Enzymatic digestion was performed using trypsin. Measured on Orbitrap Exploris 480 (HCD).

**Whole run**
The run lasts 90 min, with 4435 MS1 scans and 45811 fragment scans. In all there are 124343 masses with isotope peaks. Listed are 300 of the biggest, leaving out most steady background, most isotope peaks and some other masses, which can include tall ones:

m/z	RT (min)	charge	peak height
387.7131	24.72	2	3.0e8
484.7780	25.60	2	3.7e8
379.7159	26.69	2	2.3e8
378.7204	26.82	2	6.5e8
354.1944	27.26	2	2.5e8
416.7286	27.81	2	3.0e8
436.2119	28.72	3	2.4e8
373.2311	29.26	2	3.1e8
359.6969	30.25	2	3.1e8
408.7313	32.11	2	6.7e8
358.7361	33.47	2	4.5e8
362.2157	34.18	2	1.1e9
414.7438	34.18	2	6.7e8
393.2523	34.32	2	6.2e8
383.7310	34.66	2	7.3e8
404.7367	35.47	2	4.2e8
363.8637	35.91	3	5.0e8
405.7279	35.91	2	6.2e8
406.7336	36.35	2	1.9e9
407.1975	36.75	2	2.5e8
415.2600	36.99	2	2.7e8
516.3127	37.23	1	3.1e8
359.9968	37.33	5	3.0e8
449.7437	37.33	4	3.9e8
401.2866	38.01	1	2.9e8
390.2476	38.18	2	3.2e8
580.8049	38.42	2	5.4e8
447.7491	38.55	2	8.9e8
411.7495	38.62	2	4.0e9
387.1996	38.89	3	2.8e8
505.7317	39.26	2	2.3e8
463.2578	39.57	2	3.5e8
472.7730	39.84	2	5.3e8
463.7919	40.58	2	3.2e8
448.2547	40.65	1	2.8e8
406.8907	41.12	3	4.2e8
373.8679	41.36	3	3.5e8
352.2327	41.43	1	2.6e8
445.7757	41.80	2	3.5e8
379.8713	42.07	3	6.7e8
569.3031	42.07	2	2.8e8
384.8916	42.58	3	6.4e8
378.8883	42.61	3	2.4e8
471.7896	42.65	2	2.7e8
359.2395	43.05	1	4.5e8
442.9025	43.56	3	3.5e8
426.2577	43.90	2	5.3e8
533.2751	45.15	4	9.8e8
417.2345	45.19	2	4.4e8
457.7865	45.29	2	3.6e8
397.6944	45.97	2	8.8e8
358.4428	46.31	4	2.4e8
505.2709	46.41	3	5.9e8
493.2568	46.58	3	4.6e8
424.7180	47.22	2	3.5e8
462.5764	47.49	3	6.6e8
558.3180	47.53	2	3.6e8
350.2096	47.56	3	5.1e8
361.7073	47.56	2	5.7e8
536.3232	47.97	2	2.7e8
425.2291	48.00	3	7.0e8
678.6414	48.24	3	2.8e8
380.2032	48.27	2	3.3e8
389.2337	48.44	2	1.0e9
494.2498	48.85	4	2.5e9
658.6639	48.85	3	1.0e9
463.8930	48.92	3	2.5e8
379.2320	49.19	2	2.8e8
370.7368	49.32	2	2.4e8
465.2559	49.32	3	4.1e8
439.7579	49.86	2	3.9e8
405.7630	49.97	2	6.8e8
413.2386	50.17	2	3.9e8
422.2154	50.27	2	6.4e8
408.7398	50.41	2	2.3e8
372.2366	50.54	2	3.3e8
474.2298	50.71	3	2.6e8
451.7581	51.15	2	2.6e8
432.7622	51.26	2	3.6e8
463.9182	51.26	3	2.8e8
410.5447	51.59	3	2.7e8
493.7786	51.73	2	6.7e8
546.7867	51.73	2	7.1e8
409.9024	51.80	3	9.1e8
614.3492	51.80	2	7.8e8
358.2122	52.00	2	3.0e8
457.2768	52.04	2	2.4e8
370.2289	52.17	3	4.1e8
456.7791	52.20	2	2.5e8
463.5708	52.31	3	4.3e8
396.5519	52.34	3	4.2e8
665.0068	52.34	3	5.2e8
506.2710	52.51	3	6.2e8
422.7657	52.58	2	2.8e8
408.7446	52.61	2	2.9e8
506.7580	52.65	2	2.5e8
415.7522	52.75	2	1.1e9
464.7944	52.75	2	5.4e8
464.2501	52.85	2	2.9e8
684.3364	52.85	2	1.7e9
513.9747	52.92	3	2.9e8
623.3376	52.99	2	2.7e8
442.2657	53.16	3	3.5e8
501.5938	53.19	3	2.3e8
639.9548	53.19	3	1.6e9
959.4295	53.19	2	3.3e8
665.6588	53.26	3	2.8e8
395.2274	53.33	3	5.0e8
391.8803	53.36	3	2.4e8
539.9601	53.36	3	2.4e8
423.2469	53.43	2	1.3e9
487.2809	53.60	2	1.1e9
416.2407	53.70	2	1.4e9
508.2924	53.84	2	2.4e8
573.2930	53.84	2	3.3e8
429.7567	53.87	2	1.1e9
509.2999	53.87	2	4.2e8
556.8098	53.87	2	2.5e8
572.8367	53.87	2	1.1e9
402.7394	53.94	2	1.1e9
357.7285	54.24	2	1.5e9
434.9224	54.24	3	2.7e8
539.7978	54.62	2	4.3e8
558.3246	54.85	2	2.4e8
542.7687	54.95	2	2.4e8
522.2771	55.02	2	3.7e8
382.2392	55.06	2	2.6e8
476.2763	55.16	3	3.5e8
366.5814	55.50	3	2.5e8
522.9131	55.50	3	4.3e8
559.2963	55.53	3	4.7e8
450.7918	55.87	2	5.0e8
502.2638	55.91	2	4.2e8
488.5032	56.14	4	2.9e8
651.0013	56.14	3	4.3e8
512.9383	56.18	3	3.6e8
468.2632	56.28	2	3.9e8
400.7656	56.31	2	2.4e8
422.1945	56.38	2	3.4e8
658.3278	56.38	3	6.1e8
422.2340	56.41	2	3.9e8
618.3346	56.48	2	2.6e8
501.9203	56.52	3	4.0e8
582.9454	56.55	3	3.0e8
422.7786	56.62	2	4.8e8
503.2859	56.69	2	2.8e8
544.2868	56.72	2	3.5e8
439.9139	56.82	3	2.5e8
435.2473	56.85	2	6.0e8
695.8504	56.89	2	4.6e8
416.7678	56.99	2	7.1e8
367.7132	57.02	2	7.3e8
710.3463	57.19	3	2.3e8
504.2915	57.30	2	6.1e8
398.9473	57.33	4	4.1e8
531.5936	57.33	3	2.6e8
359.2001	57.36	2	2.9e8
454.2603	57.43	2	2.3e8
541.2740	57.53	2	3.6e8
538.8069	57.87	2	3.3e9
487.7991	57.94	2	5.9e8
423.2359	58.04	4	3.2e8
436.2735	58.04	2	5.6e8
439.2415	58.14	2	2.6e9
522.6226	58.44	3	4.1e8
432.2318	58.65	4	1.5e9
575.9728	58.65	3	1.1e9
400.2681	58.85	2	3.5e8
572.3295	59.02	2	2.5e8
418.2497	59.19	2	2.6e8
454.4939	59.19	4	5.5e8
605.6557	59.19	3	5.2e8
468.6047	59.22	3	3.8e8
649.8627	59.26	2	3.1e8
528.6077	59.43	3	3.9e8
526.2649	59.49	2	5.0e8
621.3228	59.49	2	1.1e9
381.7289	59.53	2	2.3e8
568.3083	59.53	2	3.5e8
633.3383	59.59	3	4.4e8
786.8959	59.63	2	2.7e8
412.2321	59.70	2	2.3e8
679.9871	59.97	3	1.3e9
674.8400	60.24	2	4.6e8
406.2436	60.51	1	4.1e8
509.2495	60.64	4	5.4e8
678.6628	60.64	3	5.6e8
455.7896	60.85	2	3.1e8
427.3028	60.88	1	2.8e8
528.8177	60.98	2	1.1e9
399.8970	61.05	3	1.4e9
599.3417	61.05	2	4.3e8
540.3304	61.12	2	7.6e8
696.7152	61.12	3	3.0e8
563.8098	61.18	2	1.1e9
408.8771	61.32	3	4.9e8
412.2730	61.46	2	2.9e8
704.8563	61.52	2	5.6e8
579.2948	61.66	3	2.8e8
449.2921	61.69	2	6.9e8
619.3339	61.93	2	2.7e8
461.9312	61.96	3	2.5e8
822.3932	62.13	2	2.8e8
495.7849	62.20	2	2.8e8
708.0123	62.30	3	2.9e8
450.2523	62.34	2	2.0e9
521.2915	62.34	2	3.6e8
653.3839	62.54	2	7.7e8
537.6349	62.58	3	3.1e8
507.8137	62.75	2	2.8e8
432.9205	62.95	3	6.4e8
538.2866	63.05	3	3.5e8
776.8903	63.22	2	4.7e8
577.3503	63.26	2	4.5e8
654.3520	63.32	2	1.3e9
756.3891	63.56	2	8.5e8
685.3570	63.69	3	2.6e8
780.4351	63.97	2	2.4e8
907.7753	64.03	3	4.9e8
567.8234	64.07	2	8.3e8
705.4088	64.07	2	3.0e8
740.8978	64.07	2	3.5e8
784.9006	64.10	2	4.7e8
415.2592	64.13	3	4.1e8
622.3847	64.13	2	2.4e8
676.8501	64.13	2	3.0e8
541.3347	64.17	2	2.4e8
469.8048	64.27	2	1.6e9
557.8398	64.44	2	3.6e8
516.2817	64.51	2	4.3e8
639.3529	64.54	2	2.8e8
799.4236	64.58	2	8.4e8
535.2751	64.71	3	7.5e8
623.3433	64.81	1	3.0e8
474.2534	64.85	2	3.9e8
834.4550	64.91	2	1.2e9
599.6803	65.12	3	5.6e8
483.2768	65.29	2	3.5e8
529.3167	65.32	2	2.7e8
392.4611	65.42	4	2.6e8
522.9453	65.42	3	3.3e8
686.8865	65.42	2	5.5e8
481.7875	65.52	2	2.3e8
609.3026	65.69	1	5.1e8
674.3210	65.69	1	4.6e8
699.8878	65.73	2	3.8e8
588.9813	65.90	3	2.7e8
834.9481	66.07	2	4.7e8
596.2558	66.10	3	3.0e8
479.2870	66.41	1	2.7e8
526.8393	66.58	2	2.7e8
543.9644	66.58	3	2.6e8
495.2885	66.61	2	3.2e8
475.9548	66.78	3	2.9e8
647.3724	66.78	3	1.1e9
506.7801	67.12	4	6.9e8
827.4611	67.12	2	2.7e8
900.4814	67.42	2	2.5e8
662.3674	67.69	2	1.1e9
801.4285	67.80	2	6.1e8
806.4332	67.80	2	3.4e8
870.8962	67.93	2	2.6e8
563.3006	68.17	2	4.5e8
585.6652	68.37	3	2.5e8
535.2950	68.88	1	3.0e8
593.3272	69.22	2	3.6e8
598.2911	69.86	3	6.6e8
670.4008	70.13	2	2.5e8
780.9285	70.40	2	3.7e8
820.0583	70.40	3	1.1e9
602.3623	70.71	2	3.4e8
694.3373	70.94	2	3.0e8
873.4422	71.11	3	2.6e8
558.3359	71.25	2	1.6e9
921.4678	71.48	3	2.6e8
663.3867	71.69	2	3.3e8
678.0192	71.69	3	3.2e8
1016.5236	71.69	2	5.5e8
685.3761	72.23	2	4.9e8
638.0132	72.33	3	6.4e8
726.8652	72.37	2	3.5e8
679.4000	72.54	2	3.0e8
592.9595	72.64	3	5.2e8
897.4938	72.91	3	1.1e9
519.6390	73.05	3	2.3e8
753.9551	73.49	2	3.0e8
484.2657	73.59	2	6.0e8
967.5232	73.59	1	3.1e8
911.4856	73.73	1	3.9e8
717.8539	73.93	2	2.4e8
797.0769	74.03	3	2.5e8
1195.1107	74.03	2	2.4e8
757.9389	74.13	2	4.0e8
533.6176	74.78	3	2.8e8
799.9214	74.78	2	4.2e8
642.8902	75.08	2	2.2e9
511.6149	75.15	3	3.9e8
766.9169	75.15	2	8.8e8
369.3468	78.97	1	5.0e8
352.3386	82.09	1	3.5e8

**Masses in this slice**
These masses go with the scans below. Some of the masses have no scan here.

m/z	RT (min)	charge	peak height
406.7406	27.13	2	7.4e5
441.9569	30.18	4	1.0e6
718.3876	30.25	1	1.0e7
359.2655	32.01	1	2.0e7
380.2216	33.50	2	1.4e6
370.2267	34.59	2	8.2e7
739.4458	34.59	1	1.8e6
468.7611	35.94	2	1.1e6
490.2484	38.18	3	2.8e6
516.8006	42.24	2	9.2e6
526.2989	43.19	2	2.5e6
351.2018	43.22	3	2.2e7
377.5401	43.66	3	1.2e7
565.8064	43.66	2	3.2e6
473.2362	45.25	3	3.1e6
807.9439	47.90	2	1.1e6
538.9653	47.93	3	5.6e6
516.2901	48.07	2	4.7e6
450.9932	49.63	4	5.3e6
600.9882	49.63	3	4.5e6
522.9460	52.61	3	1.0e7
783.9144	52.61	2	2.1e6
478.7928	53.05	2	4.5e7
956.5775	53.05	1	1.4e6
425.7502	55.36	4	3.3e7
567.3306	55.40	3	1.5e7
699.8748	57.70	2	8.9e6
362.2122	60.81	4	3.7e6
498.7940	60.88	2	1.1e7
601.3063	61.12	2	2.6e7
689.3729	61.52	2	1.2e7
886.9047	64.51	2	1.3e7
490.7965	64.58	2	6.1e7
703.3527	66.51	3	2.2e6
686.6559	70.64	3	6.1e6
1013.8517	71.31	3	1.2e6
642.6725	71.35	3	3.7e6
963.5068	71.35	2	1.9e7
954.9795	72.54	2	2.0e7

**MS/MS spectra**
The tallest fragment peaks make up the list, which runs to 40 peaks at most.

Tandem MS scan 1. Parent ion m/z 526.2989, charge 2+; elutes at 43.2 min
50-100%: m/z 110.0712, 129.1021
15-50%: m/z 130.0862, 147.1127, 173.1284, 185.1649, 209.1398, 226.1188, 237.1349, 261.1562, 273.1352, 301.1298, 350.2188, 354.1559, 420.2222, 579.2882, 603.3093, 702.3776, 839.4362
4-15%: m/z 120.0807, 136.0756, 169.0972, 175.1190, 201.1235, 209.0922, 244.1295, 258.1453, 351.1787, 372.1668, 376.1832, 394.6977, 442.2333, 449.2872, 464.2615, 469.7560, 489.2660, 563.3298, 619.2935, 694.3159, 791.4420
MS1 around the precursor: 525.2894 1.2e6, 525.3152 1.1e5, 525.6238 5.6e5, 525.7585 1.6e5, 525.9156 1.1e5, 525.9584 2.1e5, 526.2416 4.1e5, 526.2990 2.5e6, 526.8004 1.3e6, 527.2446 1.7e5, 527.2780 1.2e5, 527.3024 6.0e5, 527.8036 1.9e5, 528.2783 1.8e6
Sequences that fit:
1. VIHVNLDNK: very high
Annotation:
110.07,Imm-H
129.10,y1-H2O
130.09,y1-NH3
147.11,y1
185.16,a2
209.14,int. HV-CO
237.13,int. HV
244.13,y2-NH3
261.16,y2
350.22,b3
351.18,int. HVN
376.18,y3
420.22,y7²⁺
449.29,b4
464.26,int. IHVN
489.27,y4
563.33,b5
603.31,y5
702.38,y6
791.44,b7
839.44,y7

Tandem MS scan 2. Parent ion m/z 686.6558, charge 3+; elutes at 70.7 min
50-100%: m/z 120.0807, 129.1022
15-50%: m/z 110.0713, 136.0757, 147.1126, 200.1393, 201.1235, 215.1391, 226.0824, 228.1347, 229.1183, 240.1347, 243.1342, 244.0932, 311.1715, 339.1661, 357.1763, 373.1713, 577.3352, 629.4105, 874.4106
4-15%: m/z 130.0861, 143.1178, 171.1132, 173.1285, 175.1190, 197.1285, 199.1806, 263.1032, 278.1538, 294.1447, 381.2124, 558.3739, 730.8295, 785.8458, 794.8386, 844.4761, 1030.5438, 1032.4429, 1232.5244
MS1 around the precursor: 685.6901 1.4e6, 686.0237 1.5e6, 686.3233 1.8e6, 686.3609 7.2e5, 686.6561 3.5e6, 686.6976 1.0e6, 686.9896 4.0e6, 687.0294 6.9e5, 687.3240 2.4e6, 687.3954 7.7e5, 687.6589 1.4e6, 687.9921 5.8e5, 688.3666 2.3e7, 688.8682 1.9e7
Sequences that fit:
1. ENLLENIAEHDEELMMK: high
Annotation:
110.07,Imm-H
129.10,y1-H2O
130.09,y1-NH3
147.11,y1
226.08,b2-H2O
244.09,b2
278.15,y2
339.17,b3-H2O
357.18,b3
785.85,y13-H2O²⁺
794.84,y13²⁺
1032.44,y8
1232.52,y10

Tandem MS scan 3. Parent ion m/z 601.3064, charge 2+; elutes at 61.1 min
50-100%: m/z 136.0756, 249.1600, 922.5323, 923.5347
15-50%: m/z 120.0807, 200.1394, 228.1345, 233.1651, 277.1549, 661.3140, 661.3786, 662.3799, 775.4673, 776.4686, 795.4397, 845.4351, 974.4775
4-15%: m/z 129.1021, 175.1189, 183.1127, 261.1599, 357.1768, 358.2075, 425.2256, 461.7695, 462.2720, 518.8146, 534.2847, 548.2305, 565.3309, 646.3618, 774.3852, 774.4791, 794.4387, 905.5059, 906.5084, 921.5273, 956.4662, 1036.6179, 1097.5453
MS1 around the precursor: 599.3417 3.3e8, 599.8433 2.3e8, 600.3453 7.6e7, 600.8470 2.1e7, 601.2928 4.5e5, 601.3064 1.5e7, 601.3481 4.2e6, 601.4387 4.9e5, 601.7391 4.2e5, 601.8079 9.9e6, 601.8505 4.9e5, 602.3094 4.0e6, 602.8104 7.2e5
Sequences that fit:
1. NLEALLEEDR: very high
Annotation:
175.12,y1
200.14,a2
228.13,b2
357.18,b3
548.23,y4
661.31,y5
845.44,y7
956.47,y8-H2O
974.48,y8

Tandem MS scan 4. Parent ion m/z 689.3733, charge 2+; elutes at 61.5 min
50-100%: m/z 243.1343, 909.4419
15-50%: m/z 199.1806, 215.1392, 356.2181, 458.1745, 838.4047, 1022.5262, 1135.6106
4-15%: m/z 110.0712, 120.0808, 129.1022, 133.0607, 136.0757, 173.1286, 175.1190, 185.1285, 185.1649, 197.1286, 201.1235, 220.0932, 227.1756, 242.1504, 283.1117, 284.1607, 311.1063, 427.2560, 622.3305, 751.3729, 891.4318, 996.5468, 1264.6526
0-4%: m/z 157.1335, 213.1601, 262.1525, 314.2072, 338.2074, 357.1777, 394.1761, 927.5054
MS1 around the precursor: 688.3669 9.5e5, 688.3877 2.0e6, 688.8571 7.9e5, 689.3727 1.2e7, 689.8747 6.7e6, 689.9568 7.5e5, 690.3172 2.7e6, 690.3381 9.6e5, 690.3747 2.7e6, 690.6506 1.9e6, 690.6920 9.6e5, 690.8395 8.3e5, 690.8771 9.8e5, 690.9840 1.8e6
Sequences that fit:
1. IELIASENFVSR: very high
Annotation:
120.08,Imm-F
157.13,int. IA-CO
175.12,y1
185.13,int. IA
199.18,int. LI-CO
215.14,a2
227.18,int. LI
243.13,b2
262.15,y2
338.21,b3-H2O
356.22,b3
427.26,int. ELIA
622.33,y5
751.37,y6
838.40,y7
891.43,y8-H2O
909.44,y8
1022.53,y9
1135.61,y10
1264.65,y11

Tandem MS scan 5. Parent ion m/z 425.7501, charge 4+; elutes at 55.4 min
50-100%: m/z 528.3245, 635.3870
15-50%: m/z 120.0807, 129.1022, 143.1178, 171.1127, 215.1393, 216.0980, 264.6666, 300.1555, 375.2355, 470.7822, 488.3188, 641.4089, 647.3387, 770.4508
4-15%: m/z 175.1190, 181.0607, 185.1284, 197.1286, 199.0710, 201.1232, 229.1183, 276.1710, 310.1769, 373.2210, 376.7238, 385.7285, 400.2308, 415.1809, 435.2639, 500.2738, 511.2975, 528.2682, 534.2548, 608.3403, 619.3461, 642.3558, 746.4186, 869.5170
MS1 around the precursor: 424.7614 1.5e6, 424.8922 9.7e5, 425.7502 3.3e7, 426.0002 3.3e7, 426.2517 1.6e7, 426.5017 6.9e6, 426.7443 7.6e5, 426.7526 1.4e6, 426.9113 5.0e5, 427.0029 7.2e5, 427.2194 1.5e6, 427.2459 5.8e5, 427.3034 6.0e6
Sequences that fit:
1. FKEEIIAVEIPQRK: very high
Annotation:
120.08,Imm-F
129.10,y1-H2O
143.12,int. AV-CO
171.11,int. AV
185.13,int. IA
201.12,int. VE-CO
229.12,int. VE
264.67,y4²⁺
276.17,b2
300.16,int. AVE
376.72,y6-H2O²⁺
385.73,y6²⁺
435.26,y7²⁺
470.78,y8²⁺
500.27,int. KEEI
511.30,y4-NH3
528.32,y4
534.25,b4
619.35,a5
641.41,y5
647.34,b5
770.45,y6
869.52,y7

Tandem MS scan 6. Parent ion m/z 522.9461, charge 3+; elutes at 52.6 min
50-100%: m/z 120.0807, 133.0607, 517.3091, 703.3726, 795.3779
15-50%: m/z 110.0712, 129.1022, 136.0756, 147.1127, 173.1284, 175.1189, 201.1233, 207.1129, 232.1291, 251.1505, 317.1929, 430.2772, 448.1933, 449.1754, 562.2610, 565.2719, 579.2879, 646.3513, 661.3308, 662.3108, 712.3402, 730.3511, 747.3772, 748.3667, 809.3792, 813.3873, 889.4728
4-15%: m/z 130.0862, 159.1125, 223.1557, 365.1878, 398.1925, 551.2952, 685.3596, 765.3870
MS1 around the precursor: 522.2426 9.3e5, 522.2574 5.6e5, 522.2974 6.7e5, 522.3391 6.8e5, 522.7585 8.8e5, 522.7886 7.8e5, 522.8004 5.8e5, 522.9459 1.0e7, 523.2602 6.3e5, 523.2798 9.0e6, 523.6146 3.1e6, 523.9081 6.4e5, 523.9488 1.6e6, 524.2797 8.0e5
Sequences that fit:
1. QAEHLVSVGESLAAR: very high
Annotation:
110.07,Imm-H
173.13,int. SL-CO
175.12,y1
201.12,int. SL
223.16,int. HL-CO
251.15,int. HL
317.19,y3
430.28,y4
448.19,b4-H2O
449.18,b4-NH3
517.31,y5
551.30,a5
562.26,b5-NH3
579.29,b5
646.35,y6
685.36,y7-H2O
703.37,y7
747.38,b7-H2O
748.37,b7-NH3
765.39,b7
889.47,y9

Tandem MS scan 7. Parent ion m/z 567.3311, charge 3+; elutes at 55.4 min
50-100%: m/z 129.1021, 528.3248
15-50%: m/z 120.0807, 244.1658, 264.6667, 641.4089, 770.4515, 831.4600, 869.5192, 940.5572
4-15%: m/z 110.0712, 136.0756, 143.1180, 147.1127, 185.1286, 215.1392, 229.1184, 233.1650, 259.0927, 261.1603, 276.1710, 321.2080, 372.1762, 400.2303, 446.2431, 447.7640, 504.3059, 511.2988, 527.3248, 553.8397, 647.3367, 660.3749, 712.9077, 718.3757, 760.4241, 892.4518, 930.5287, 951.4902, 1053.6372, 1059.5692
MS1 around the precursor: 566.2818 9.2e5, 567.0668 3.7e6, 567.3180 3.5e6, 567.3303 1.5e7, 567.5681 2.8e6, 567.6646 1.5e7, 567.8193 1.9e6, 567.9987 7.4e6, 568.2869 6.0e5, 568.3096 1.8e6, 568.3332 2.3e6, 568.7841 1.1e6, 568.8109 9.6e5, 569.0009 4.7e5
Same neutral mass as scan 5, in a different charge state and at about the same time. Recurring here: that scan's b2, b5, y4, y4²⁺, y5, y6 and y7.
Sequences that fit:
1. FKEEIIAVEIPQRK: very high
Annotation:
120.08,Imm-F
129.10,y1-H2O
147.11,y1
185.13,int. IA
229.12,int. VE
259.09,int. EE
264.67,y4²⁺
276.17,b2
321.21,y5²⁺
372.18,int. EEI
511.30,y4-NH3
527.32,y9²⁺
528.32,y4
641.41,y5
647.34,b5
712.91,y12²⁺
760.42,b6
770.45,y6
831.46,b7
869.52,y7
930.53,b8
940.56,y8
1053.64,y9
1059.57,b9

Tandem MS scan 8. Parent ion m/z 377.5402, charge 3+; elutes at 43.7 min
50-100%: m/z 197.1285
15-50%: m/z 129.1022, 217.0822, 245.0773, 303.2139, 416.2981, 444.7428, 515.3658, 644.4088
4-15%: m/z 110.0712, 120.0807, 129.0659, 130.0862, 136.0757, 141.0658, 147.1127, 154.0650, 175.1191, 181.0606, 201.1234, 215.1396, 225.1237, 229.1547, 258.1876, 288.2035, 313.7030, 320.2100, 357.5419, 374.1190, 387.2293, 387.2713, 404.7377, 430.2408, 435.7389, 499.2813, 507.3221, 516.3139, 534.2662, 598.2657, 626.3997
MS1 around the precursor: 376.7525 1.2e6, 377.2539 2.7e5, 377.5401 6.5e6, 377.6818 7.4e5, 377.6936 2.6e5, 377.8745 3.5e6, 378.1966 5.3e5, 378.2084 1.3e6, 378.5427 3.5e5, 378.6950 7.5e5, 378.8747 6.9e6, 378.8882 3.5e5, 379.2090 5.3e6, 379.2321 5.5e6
Sequences that fit:
1. ELDEEVIRK: very high
Annotation:
129.10,y1-H2O
130.09,y1-NH3
147.11,y1
215.14,a2
225.12,b2-H2O
258.19,y4²⁺
303.21,y2
313.70,y5-H2O²⁺
374.12,int. DEE
387.23,y6²⁺
416.30,y3
435.74,y7-H2O²⁺
444.74,y7²⁺
515.37,y4
626.40,y5-H2O
644.41,y5

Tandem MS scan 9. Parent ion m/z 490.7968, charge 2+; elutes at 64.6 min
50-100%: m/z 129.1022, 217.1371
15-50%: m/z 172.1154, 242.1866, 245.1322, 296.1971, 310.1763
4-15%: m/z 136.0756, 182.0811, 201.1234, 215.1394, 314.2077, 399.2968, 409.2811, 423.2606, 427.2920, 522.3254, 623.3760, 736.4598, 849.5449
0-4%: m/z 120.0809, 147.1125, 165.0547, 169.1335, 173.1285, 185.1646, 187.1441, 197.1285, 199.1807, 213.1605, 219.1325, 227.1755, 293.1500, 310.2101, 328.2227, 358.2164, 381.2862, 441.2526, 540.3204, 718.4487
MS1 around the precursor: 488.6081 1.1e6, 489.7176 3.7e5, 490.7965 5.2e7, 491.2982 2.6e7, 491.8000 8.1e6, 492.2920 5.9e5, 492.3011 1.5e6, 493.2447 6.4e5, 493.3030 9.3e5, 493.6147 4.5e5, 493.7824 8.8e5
Sequences that fit:
1. MLLTVIKY: very high
Annotation:
136.08,Imm-Y
173.13,int. TV-CO
182.08,y1
185.16,int. VI-CO
187.14,int. LT-CO
197.13,int. LT-H2O
199.18,int. LL-CO
201.12,int. TV
213.16,int. VI
215.14,int. LT
217.14,a2
227.18,int. LL
242.19,int. IK
245.13,b2
293.15,y2-NH3
296.20,int. LTV-H2O
310.18,y2
310.21,int. LLT-H2O
314.21,int. LTV
328.22,int. LLT
358.22,b3
423.26,y3
427.29,int. LLTV
441.25,b4-H2O
522.33,y4
540.32,b5-H2O
623.38,y5
718.45,y6-H2O
736.46,y6
849.54,y7

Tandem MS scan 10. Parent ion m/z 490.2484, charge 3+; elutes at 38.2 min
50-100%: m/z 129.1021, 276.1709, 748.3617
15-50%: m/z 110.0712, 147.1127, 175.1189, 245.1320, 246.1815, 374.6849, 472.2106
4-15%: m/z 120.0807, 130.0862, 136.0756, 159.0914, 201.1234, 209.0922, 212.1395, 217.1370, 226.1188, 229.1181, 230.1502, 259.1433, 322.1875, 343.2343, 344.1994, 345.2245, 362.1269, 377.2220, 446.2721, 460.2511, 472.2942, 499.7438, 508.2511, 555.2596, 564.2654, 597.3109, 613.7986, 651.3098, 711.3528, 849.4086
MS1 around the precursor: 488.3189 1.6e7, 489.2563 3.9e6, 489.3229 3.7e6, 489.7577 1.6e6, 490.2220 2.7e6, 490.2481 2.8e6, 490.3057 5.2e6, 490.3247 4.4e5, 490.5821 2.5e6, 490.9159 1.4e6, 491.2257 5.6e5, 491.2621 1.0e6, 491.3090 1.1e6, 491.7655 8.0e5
Sequences that fit: no confident match

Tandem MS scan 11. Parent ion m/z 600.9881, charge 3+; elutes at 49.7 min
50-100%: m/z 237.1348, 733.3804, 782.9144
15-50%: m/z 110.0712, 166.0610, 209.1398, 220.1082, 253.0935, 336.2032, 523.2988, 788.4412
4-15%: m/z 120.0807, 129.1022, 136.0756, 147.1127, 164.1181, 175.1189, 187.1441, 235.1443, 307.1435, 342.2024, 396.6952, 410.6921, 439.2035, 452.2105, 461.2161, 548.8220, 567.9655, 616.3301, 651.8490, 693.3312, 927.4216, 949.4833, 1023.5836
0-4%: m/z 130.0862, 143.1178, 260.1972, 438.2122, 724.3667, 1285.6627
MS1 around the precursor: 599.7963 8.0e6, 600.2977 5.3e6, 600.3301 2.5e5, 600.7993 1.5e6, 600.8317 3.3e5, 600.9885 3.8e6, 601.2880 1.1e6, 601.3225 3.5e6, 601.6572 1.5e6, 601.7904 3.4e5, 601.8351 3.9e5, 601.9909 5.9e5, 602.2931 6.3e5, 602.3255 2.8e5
Sequences that fit:
1. VHVYAGETRPFLQGAR: high
Annotation:
110.07,Imm-H
120.08,Imm-F
136.08,Imm-Y
175.12,y1
209.14,a2
237.13,b2
336.20,b3
523.30,y9²⁺
567.97,y15³⁺
616.33,y11²⁺
651.85,y12²⁺
733.38,y13²⁺
782.91,y14²⁺
788.44,y7
1285.66,y12-NH3

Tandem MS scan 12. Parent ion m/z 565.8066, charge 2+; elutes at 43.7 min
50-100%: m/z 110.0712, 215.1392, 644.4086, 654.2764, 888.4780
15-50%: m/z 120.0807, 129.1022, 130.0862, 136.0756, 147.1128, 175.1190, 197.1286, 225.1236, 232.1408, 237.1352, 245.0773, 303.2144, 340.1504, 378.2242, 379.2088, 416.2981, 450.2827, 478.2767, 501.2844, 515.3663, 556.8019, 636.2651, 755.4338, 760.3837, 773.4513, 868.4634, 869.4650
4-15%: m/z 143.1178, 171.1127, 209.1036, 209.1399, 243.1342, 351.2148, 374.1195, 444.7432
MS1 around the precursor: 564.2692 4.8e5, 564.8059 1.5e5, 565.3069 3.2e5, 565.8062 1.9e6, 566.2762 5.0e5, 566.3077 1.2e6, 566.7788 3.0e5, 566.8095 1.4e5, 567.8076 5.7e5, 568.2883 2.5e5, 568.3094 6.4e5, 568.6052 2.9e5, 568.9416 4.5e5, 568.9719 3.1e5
Same neutral mass as scan 8, in a different charge state and at about the same time. The peaks in common include scan 8's y1, y2, y3, y4, y5 and y7²⁺.
Sequences that fit:
1. ELDEEVIRK: very high
Annotation:
129.10,y1-H2O
130.09,y1-NH3
147.11,y1
215.14,a2
225.12,b2-H2O
243.13,b2
245.08,int. DE
303.21,y2
340.15,b3-H2O
374.12,int. DEE
378.22,y6-H2O²⁺
416.30,y3
444.74,y7²⁺
501.28,y8²⁺
515.37,y4
556.80,precursor-H2O²⁺
644.41,y5
755.43,y6-H2O
773.45,y6
888.48,y7

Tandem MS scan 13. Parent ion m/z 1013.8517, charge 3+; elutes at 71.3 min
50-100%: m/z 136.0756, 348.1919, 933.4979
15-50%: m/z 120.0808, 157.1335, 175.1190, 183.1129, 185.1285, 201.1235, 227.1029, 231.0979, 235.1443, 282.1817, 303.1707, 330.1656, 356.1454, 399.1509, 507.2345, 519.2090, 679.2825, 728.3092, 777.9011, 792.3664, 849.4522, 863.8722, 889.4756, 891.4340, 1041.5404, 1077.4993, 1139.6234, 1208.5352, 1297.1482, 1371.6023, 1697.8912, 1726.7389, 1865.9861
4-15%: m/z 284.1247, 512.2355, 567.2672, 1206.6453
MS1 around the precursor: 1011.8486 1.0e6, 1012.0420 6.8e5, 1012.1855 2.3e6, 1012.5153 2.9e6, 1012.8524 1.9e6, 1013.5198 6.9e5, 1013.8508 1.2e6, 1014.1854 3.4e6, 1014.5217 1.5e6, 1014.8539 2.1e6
Sequences that fit:
1. AIYVPADDLTDPAPATAFAHLDATTVLNR: high
Annotation:
120.08,Imm-F
136.08,Imm-Y
157.13,a2
175.12,y1
183.11,int. TV-H2O
185.13,b2
201.12,int. TV
284.12,int. PAD
330.17,int. DLT
348.19,b3
399.15,int. PADD
512.24,int. PADDL
849.45,y16²⁺
889.48,y8
933.50,y18²⁺
1041.54,y20²⁺
1139.62,y10
1297.15,y25²⁺
1697.89,y16
1865.99,y18

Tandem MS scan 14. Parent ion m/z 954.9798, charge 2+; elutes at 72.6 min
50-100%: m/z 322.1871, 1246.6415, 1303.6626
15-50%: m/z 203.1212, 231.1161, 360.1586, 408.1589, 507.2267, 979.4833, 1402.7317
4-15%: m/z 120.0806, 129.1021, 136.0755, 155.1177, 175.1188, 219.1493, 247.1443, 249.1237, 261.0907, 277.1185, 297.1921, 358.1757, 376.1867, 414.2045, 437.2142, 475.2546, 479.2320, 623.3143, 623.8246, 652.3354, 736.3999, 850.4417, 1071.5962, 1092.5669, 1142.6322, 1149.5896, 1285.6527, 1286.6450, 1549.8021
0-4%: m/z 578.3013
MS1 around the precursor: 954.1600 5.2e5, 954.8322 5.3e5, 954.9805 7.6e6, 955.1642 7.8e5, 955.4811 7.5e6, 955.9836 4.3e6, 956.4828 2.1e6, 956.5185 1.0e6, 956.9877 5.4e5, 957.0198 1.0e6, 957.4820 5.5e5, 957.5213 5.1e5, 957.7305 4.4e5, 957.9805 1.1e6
Sequences that fit:
1. VMEFVGPGIENLSVDFR: very high
Annotation:
120.08,Imm-F
175.12,y1
203.12,a2
219.15,int. FV-CO
231.12,b2
247.14,int. FV
249.12,int. EF-CO
261.09,int. ME
277.12,int. EF
322.19,y2
358.18,int. EFV-H2O
360.16,b3
376.19,int. EFV
408.16,int. MEF
437.21,y3
479.23,a4
507.23,b4
623.31,y5
623.82,y11²⁺
652.34,y12²⁺
736.40,y6
850.44,y7
979.48,y8
1092.57,y9
1149.59,y10
1246.64,y11
1285.65,y12-H2O
1286.65,b12
1303.66,y12
1402.73,y13
1549.80,y14

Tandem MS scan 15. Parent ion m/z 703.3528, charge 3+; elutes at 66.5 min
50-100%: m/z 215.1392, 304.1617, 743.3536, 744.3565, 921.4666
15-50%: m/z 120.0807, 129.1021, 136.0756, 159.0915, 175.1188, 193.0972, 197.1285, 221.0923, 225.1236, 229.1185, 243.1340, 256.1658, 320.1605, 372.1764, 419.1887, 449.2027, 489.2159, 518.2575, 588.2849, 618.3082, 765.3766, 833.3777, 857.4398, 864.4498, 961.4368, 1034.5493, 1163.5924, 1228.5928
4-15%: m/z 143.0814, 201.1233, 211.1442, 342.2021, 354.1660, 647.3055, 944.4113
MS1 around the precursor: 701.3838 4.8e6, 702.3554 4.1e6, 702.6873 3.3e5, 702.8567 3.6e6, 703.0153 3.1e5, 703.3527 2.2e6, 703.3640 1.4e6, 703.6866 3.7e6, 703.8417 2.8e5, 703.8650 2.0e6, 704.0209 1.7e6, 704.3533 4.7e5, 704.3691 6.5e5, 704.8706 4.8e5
Sequences that fit:
1. AALIDPGANGPGIQEWVDER: high
Annotation:
143.08,b2
159.09,Imm-W
175.12,y1
256.17,b3
304.16,y2
342.20,int. LID
419.19,y3
518.26,y4
833.38,y6
944.41,y7-NH3
961.44,y7
1228.59,y10
Probably co-isolated: EIEIGVFGGELDK, charge 2, m/z 703.37; its peaks: b2 243.13, b3 372.18, y6 618.31, y7 765.38, y8 864.45, y9 921.47, y10 1034.55, y11 1163.59

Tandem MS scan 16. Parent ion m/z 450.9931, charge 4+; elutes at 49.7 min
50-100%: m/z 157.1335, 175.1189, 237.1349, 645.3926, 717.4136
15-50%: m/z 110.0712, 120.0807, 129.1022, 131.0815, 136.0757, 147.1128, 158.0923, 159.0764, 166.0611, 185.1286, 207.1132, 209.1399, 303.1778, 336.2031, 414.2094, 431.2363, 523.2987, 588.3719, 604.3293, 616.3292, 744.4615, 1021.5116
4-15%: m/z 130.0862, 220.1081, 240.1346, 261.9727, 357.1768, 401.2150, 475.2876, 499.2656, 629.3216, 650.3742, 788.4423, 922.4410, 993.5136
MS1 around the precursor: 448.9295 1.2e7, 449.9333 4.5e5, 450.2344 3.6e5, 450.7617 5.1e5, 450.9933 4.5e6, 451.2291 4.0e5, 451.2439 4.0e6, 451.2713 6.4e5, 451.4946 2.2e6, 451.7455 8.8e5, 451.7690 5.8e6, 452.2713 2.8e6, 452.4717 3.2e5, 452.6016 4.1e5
The same neutral mass as scan 11, at another charge and at about the same time. The peaks in common include that scan's b2, b3, y1, y7, y9²⁺ and y11²⁺.
Sequences that fit:
1. VHVYAGETRPFLQGAR: very high
Annotation:
110.07,Imm-H
120.08,Imm-F
136.08,Imm-Y
158.09,y1-NH3
175.12,y1
209.14,a2
237.13,b2
303.18,y3
336.20,b3
414.21,y4-NH3
431.24,y4
499.27,b4
523.30,y9²⁺
616.33,y11²⁺
629.32,b11²⁺
788.44,y7

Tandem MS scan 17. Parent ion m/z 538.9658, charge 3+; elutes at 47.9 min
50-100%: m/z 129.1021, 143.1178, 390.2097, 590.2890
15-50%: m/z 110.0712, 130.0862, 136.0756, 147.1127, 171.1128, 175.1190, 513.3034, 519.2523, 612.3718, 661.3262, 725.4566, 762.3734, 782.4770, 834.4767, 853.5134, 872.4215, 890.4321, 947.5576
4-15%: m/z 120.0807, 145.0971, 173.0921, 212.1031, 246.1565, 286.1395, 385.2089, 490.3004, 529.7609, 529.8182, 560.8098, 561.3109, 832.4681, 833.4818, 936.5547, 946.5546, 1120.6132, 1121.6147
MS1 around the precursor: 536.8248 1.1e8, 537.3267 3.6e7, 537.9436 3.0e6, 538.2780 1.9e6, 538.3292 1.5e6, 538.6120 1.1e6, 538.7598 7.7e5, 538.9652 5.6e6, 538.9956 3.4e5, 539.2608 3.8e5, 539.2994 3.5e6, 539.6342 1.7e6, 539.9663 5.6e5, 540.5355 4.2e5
Sequences that fit:
1. KVGEVVIGATAAEGGTR: very high
Annotation:
143.12,int. IG-CO
145.10,int. AT-CO
171.11,int. IG
173.09,int. AT
175.12,y1
286.14,int. VGE
385.21,int. VGEV
390.21,y4
513.30,b5
519.25,y5
590.29,y6
612.37,b6
661.33,y7
725.46,b7
762.37,y8
782.48,b8
853.51,b9
872.42,y10-H2O
890.43,y10
936.55,b10-H2O

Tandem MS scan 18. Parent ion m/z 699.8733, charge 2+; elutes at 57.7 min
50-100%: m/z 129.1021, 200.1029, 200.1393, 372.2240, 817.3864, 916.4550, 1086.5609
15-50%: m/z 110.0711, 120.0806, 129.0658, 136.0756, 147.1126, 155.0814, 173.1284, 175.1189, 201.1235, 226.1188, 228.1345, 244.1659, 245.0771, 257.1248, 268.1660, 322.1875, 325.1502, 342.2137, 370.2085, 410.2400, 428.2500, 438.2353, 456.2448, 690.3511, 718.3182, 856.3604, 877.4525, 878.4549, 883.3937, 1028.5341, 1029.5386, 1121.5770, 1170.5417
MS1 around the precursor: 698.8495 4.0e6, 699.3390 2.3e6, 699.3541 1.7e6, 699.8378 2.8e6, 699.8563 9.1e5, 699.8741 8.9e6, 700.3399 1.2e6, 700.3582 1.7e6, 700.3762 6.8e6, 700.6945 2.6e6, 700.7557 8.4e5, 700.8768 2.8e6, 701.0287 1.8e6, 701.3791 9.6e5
Sequences that fit:
1. GAALGIVVC[+57.0215]ADPQK: very high
Annotation:
129.07,b2
129.10,y1-H2O
147.11,y1
200.10,b3
342.21,a5
370.21,b5
372.22,y3
718.32,y6
817.39,y7
916.46,y8
1029.54,y9
1086.56,y10

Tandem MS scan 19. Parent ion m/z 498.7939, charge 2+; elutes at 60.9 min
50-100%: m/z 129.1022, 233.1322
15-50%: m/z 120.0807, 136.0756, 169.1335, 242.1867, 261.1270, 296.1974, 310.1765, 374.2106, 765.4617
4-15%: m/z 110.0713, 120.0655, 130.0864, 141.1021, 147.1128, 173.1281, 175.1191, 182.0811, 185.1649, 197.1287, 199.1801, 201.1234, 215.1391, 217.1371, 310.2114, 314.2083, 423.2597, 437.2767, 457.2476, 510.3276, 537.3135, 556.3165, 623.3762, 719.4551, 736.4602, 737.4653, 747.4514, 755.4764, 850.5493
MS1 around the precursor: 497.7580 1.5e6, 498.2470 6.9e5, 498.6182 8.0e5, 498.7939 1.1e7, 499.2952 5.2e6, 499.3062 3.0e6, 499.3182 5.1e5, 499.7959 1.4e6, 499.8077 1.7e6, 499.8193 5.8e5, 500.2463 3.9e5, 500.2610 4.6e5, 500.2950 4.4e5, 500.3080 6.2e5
Against scan 9, this peptide measures about 15.99 Da heavier. Recurring here: that scan's y1, y2, y3, y5 and y6. Moved by the same mass: scan 9's b2 to 261.13, b3 to 374.21.
Sequences that fit:
1. M[+15.9949]LLTVIKY: very high
Annotation:
136.08,Imm-Y
182.08,y1
197.13,b2-CH4SO
233.13,a2
261.13,b2
296.20,int. LTV-H2O
310.18,y2
310.21,b3-CH4SO
314.21,int. LTV
374.21,b3
423.26,y3
457.25,b4-H2O
510.33,b5-CH4SO
556.32,b5-H2O
623.38,y5
736.46,y6

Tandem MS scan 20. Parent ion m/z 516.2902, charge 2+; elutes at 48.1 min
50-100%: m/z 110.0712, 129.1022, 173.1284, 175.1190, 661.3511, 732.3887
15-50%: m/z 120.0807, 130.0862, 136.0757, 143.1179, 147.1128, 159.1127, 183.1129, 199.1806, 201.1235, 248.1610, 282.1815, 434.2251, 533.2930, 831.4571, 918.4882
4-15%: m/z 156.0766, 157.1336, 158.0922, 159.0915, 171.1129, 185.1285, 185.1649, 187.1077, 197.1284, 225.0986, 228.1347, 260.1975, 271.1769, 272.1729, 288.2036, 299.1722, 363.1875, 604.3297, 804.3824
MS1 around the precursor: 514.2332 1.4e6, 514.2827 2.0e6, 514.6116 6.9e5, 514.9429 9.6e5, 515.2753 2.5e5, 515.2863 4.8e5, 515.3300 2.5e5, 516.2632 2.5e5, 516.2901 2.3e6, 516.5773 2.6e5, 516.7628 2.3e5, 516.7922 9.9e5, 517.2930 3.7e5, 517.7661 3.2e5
Sequences that fit:
1. ISVAGAVADTK: very high
Annotation:
129.10,y1-H2O
130.09,y1-NH3
143.12,int. VA-CO
147.11,y1
159.11,int. SV-CO
171.11,int. VA
173.13,a2
183.11,b2-H2O
187.11,int. SV
201.12,b2
228.13,int. VAG
248.16,y2
282.18,b3-H2O
299.17,int. VAGA
363.19,y3
434.23,y4
533.29,y5
604.33,y6
661.35,y7
732.39,y8
831.46,y9
918.49,y10

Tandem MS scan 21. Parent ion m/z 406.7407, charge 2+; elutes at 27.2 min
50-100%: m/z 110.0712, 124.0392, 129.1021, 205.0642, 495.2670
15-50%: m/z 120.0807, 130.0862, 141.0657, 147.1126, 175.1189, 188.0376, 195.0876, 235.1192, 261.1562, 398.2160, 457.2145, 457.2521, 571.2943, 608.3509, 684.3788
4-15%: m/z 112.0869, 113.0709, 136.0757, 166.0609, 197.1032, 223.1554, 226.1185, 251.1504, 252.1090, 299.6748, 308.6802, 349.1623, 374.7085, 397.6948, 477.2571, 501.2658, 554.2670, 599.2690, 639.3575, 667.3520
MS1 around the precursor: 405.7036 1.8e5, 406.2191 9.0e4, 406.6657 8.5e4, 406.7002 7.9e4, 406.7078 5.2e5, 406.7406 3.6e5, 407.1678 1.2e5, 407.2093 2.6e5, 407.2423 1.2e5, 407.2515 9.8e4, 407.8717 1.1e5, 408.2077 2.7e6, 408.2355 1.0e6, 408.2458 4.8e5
Sequences that fit:
1. KLNPQGR: high
Annotation:
112.09,Imm-R-NH3
175.12,y1
457.25,y4
554.27,y5-NH3
571.29,y5
667.35,y6-NH3
684.38,y6

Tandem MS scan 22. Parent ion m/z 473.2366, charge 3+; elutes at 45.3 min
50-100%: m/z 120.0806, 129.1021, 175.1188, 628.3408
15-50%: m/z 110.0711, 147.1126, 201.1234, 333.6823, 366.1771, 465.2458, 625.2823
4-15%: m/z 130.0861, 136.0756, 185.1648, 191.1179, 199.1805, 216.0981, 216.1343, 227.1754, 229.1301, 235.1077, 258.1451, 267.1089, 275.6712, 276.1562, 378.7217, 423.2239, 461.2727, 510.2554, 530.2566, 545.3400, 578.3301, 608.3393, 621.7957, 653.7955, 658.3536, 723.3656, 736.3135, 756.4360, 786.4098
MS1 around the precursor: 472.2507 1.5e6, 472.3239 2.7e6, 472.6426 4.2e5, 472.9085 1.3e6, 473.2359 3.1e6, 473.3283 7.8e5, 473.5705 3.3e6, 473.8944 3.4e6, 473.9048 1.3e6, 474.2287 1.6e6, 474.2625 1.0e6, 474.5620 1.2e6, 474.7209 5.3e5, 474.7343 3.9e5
Sequences that fit:
1. VEHVISQDSFEK: very high
Annotation:
110.07,Imm-H
120.08,Imm-F
129.10,y1-H2O
130.09,y1-NH3
147.11,y1
201.12,a2
258.15,y2-H2O
276.16,y2
366.18,b3
423.22,y3
465.25,b4
510.26,y4
578.33,b5
625.28,y5
736.31,y6-NH3

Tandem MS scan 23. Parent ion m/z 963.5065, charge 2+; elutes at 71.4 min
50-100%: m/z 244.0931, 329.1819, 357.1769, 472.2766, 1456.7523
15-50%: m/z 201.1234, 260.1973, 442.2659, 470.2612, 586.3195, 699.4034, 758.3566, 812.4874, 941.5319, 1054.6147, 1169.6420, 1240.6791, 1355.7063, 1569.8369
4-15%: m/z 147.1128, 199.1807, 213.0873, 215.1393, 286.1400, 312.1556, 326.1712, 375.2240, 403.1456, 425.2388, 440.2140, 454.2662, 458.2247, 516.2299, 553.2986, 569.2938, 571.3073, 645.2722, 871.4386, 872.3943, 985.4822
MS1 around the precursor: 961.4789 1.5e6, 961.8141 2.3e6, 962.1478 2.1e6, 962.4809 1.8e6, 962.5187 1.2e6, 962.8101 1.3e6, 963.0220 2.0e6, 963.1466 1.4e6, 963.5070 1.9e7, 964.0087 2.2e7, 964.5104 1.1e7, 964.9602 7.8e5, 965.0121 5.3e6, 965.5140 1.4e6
Sequences that fit:
1. AGDIITDADIEILNPDLK: very high
Annotation:
147.11,y1
213.09,int. PD
215.14,int. IT
244.09,b3
260.20,y2
286.14,int. GDI
326.17,int. PDL
329.18,a4
357.18,b4
375.22,y3
403.15,int. TDAD
440.21,int. LNPD
442.27,a5
454.27,y4-H2O
470.26,b5
472.28,y4
553.30,b6-H2O
569.29,y5-NH3
571.31,b6
586.32,y5
699.40,y6
812.49,y7
872.39,b9
941.53,y8
985.48,b10
1054.61,y9
1169.64,y10
1240.68,y11
1355.71,y12
1456.75,y13
1569.84,y14

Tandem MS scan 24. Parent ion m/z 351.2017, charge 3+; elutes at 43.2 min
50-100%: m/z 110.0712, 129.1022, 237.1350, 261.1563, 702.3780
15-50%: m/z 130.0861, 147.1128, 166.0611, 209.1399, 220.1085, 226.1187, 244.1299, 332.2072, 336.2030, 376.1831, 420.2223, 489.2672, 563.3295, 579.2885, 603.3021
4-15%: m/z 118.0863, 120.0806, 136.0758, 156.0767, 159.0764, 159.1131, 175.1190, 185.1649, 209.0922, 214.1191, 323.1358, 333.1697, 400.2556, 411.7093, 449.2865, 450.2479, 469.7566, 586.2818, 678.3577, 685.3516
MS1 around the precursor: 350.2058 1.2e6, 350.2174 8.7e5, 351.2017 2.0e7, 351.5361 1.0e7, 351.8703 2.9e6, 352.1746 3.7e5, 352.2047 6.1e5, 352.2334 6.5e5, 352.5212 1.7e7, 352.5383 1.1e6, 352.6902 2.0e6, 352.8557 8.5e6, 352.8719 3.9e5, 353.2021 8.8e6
Same neutral mass as scan 1, at another charge and at about the same time. The peaks in common include scan 1's b4, b5, y1, y2, y3, y4, y6 and y7²⁺.
Sequences that fit:
1. VIHVNLDNK: very high
Annotation:
110.07,Imm-H
129.10,y1-H2O
130.09,y1-NH3
147.11,y1
185.16,a2
209.14,int. HV-CO
214.12,int. VN
237.14,int. HV
244.13,y2-NH3
261.16,y2
332.21,b3-H2O
376.18,y3
411.71,y7-NH3²⁺
420.22,y7²⁺
449.29,b4
489.27,y4
563.33,b5
586.28,y5-NH3
685.35,y6-NH3
702.38,y6

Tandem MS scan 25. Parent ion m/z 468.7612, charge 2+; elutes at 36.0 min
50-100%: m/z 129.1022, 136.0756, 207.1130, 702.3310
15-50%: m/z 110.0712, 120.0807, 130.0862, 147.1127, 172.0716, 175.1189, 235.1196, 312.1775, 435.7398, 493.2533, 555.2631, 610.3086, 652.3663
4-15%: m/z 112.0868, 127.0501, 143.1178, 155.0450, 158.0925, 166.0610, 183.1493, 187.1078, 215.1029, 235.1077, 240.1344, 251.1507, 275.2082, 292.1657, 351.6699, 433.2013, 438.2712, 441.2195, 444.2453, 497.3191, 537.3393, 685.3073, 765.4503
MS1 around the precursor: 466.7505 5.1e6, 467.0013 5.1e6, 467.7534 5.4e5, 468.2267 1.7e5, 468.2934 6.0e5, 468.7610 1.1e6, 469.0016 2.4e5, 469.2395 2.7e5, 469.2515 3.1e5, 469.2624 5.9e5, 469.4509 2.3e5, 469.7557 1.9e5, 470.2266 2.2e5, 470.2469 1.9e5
Sequences that fit:
1. GNIDVYKK: very high
Annotation:
129.10,y1-H2O
130.09,y1-NH3
136.08,Imm-Y
147.11,y1
155.05,b2-NH3
172.07,b2
275.21,y2
438.27,y3
537.34,y4
652.37,y5
765.45,y6

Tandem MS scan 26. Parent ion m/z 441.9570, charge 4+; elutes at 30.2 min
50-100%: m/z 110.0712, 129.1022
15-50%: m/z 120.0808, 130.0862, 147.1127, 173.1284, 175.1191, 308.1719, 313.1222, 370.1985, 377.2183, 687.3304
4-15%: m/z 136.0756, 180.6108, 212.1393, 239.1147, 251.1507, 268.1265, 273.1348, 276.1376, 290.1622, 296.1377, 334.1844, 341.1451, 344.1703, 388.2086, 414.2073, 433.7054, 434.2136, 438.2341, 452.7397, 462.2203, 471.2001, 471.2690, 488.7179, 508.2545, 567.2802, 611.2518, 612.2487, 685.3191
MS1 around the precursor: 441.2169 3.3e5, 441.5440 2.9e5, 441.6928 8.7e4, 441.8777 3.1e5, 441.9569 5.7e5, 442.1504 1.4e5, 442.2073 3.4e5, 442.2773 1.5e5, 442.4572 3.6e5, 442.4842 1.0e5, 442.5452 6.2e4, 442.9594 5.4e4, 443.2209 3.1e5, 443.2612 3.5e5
Sequences that fit:
1. NNIHTHEGGTHESGFK: low
Annotation:
110.07,Imm-H
120.08,Imm-F
129.10,y1-H2O
130.09,y1-NH3
147.11,y1
296.14,int. GTH
438.23,y4
567.28,y5

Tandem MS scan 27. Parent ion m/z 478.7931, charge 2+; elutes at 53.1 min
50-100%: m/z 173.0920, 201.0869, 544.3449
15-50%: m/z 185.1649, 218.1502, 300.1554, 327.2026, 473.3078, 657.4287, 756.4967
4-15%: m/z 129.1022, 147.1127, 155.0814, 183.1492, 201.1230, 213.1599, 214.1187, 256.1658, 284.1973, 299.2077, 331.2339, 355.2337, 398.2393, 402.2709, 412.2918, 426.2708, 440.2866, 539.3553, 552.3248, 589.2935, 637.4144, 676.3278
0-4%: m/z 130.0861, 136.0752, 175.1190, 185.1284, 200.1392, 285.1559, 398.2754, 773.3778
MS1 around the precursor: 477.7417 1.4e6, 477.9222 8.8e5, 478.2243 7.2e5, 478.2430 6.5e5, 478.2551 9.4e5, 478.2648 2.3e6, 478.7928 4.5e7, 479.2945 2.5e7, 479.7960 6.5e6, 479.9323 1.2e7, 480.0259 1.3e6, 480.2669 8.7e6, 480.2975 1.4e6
Sequences that fit:
1. AEVLAAAIAK: very high
Annotation:
129.10,y1-H2O
130.09,y1-NH3
147.11,y1
173.09,a2
185.13,int. LA
185.16,int. VL-CO
200.14,y2-H2O
201.09,b2
201.12,y2-NH3
213.16,int. VL
214.12,int. AAA
218.15,y2
256.17,int. LAA
284.20,int. VLA
300.16,b3
327.20,int. LAAA
331.23,y3
355.23,int. VLAA
402.27,y4
473.31,y5
544.34,y6
657.43,y7
756.50,y8

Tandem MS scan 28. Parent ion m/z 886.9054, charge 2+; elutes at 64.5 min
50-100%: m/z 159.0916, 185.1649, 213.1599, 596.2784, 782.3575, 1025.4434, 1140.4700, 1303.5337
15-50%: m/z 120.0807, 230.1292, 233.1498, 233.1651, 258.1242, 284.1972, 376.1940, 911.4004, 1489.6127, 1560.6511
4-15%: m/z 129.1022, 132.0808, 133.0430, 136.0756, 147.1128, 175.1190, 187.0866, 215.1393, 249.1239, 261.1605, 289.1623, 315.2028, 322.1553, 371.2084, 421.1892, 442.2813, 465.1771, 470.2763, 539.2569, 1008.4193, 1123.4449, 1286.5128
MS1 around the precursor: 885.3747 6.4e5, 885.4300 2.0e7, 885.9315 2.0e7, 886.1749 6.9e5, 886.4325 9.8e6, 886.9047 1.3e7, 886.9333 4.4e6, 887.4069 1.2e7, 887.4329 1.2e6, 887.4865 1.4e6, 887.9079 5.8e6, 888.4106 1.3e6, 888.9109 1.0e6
Sequences that fit:
1. VLAWYDNEWGYSNR: very high
Annotation:
136.08,Imm-Y
159.09,Imm-W
175.12,y1
185.16,a2
213.16,b2
230.13,int. AW-CO
258.12,int. AW
284.20,b3
289.16,y2
371.21,int. LAW
376.19,y3
421.19,int. AWY
442.28,a4
465.18,int. WYD
470.28,b4
539.26,y4
596.28,y5
782.36,y6
911.40,y7
1008.42,y8-NH3
1025.44,y8
1123.44,y9-NH3
1140.47,y9
1286.51,y10-NH3
1303.53,y10
1489.61,y11
1560.65,y12

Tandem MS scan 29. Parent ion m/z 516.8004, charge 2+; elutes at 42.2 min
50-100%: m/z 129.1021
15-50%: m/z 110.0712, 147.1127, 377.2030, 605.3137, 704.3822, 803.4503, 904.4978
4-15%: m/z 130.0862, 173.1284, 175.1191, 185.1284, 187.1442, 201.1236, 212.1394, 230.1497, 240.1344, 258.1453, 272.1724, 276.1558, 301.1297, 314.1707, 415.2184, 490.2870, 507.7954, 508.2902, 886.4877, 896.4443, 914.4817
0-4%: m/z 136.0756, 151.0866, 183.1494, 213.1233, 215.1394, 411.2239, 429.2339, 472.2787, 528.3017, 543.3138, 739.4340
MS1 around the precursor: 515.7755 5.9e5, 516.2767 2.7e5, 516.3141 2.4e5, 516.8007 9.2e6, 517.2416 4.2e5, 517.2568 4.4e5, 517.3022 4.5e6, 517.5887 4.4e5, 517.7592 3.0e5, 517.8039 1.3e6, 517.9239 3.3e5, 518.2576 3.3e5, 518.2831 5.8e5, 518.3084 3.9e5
Sequences that fit:
1. KTVVDLTEK: very high
Annotation:
129.10,y1-H2O
130.09,y1-NH3
147.11,y1
173.13,int. TV-CO
187.14,int. LT-CO
201.12,int. TV
212.14,b2-H2O
213.12,b2-NH3
215.14,int. LT
230.15,b2
258.15,y2-H2O
276.16,y2
314.17,int. VVD
377.20,y3
415.22,int. TVVD
429.23,int. VDLT
472.28,y4-H2O
490.29,y4
507.80,precursor-H2O²⁺
508.29,precursor-NH3²⁺
543.31,b5
605.31,y5
704.38,y6
739.43,b7-H2O
803.45,y7
886.49,b8
904.50,y8

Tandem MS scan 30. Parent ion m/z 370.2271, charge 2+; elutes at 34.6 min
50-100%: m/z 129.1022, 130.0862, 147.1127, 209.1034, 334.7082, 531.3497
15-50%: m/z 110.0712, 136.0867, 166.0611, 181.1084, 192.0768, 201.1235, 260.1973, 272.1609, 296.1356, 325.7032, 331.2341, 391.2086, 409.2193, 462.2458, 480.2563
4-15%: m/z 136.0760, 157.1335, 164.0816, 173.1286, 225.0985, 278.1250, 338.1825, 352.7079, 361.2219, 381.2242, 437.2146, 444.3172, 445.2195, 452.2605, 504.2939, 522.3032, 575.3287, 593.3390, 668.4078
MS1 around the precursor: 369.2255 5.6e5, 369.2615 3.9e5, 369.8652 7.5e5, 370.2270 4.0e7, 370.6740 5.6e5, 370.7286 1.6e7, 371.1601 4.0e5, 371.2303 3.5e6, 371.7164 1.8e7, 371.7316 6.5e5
Sequences that fit:
1. AHSIALK: very high
Annotation:
110.07,Imm-H
129.10,y1-H2O
130.09,y1-NH3
147.11,y1
173.13,int. SI-CO
181.11,a2
201.12,int. SI
209.10,b2
225.10,int. HS
260.20,y2
272.16,int. SIA
278.13,b3-H2O
296.14,b3
325.70,y6-H2O²⁺
331.23,y3
334.71,y6²⁺
338.18,int. HSI
361.22,precursor-H2O²⁺
381.22,a4
391.21,b4-H2O
409.22,b4
444.32,y4
452.26,a5
462.25,b5-H2O
480.26,b5
531.35,y5
575.33,b6-H2O
593.34,b6
668.41,y6

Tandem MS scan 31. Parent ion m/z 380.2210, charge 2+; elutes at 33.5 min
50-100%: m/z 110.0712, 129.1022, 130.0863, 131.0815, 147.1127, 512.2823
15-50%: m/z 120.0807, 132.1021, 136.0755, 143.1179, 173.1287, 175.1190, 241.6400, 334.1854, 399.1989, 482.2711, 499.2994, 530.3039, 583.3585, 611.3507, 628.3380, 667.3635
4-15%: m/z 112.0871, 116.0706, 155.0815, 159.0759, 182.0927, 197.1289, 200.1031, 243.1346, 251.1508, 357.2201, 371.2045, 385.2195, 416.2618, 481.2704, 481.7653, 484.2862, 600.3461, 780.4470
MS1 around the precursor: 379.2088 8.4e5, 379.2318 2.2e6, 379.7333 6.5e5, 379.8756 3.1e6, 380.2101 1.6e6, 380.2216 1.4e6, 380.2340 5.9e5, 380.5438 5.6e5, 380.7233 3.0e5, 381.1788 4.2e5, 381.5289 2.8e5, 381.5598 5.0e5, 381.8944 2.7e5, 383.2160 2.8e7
Sequences that fit: no confident match

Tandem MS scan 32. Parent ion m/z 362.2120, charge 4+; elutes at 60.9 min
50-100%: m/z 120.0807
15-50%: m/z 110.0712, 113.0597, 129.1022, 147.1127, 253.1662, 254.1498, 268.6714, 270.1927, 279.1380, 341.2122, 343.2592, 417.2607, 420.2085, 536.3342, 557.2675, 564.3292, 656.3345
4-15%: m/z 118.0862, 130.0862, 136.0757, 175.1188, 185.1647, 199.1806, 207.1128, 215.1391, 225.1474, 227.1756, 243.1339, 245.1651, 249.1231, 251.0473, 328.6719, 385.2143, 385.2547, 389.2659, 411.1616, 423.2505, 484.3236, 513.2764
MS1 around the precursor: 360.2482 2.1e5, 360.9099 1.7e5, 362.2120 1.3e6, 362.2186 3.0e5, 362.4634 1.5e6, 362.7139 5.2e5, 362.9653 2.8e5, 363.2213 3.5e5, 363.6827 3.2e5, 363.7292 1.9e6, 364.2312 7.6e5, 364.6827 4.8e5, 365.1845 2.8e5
Sequences that fit:
1. LRFFLLVHGTDK: very high
Annotation:
110.07,Imm-H
120.08,Imm-F
129.10,y1-H2O
130.09,y1-NH3
147.11,y1
199.18,int. LL-CO
227.18,int. LL
253.17,b2-NH3
270.19,b2
279.14,y5²⁺
328.67,y6²⁺
385.21,y7²⁺
389.27,a3
411.16,int. HGTD
417.26,b3
420.21,y4
536.33,a4
557.27,y5
564.33,b4
656.33,y6

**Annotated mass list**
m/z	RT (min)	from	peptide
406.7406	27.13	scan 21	KLNPQGR
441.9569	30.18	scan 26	NNIHTHEGGTHESGFK (uncertain)
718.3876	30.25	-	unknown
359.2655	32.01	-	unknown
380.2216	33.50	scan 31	unknown
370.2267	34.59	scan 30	AHSIALK
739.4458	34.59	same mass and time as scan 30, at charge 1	AHSIALK
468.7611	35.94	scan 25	GNIDVYKK
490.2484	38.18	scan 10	unknown
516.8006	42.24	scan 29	KTVVDLTEK
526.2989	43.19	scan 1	VIHVNLDNK
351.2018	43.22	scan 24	VIHVNLDNK
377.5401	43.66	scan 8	ELDEEVIRK
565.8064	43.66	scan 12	ELDEEVIRK
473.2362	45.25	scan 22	VEHVISQDSFEK
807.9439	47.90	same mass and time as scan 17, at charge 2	KVGEVVIGATAAEGGTR
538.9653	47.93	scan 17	KVGEVVIGATAAEGGTR
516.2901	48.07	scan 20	ISVAGAVADTK
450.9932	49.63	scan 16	VHVYAGETRPFLQGAR
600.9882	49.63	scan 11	VHVYAGETRPFLQGAR
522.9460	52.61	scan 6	QAEHLVSVGESLAAR
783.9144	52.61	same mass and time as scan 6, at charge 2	QAEHLVSVGESLAAR
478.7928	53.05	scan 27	AEVLAAAIAK
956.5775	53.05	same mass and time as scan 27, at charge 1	AEVLAAAIAK
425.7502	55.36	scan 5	FKEEIIAVEIPQRK
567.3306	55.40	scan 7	FKEEIIAVEIPQRK
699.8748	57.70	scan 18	GAALGIVVC[+57.0215]ADPQK
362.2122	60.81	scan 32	LRFFLLVHGTDK
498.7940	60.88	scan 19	M[+15.9949]LLTVIKY
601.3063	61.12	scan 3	NLEALLEEDR
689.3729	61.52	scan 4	IELIASENFVSR
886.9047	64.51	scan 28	VLAWYDNEWGYSNR
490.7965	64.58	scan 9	MLLTVIKY
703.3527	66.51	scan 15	AALIDPGANGPGIQEWVDER
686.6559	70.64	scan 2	ENLLENIAEHDEELMMK
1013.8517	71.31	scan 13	AIYVPADDLTDPAPATAFAHLDATTVLNR
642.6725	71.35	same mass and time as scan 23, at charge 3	AGDIITDADIEILNPDLK
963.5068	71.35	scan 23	AGDIITDADIEILNPDLK
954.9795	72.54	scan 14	VMEFVGPGIENLSVDFR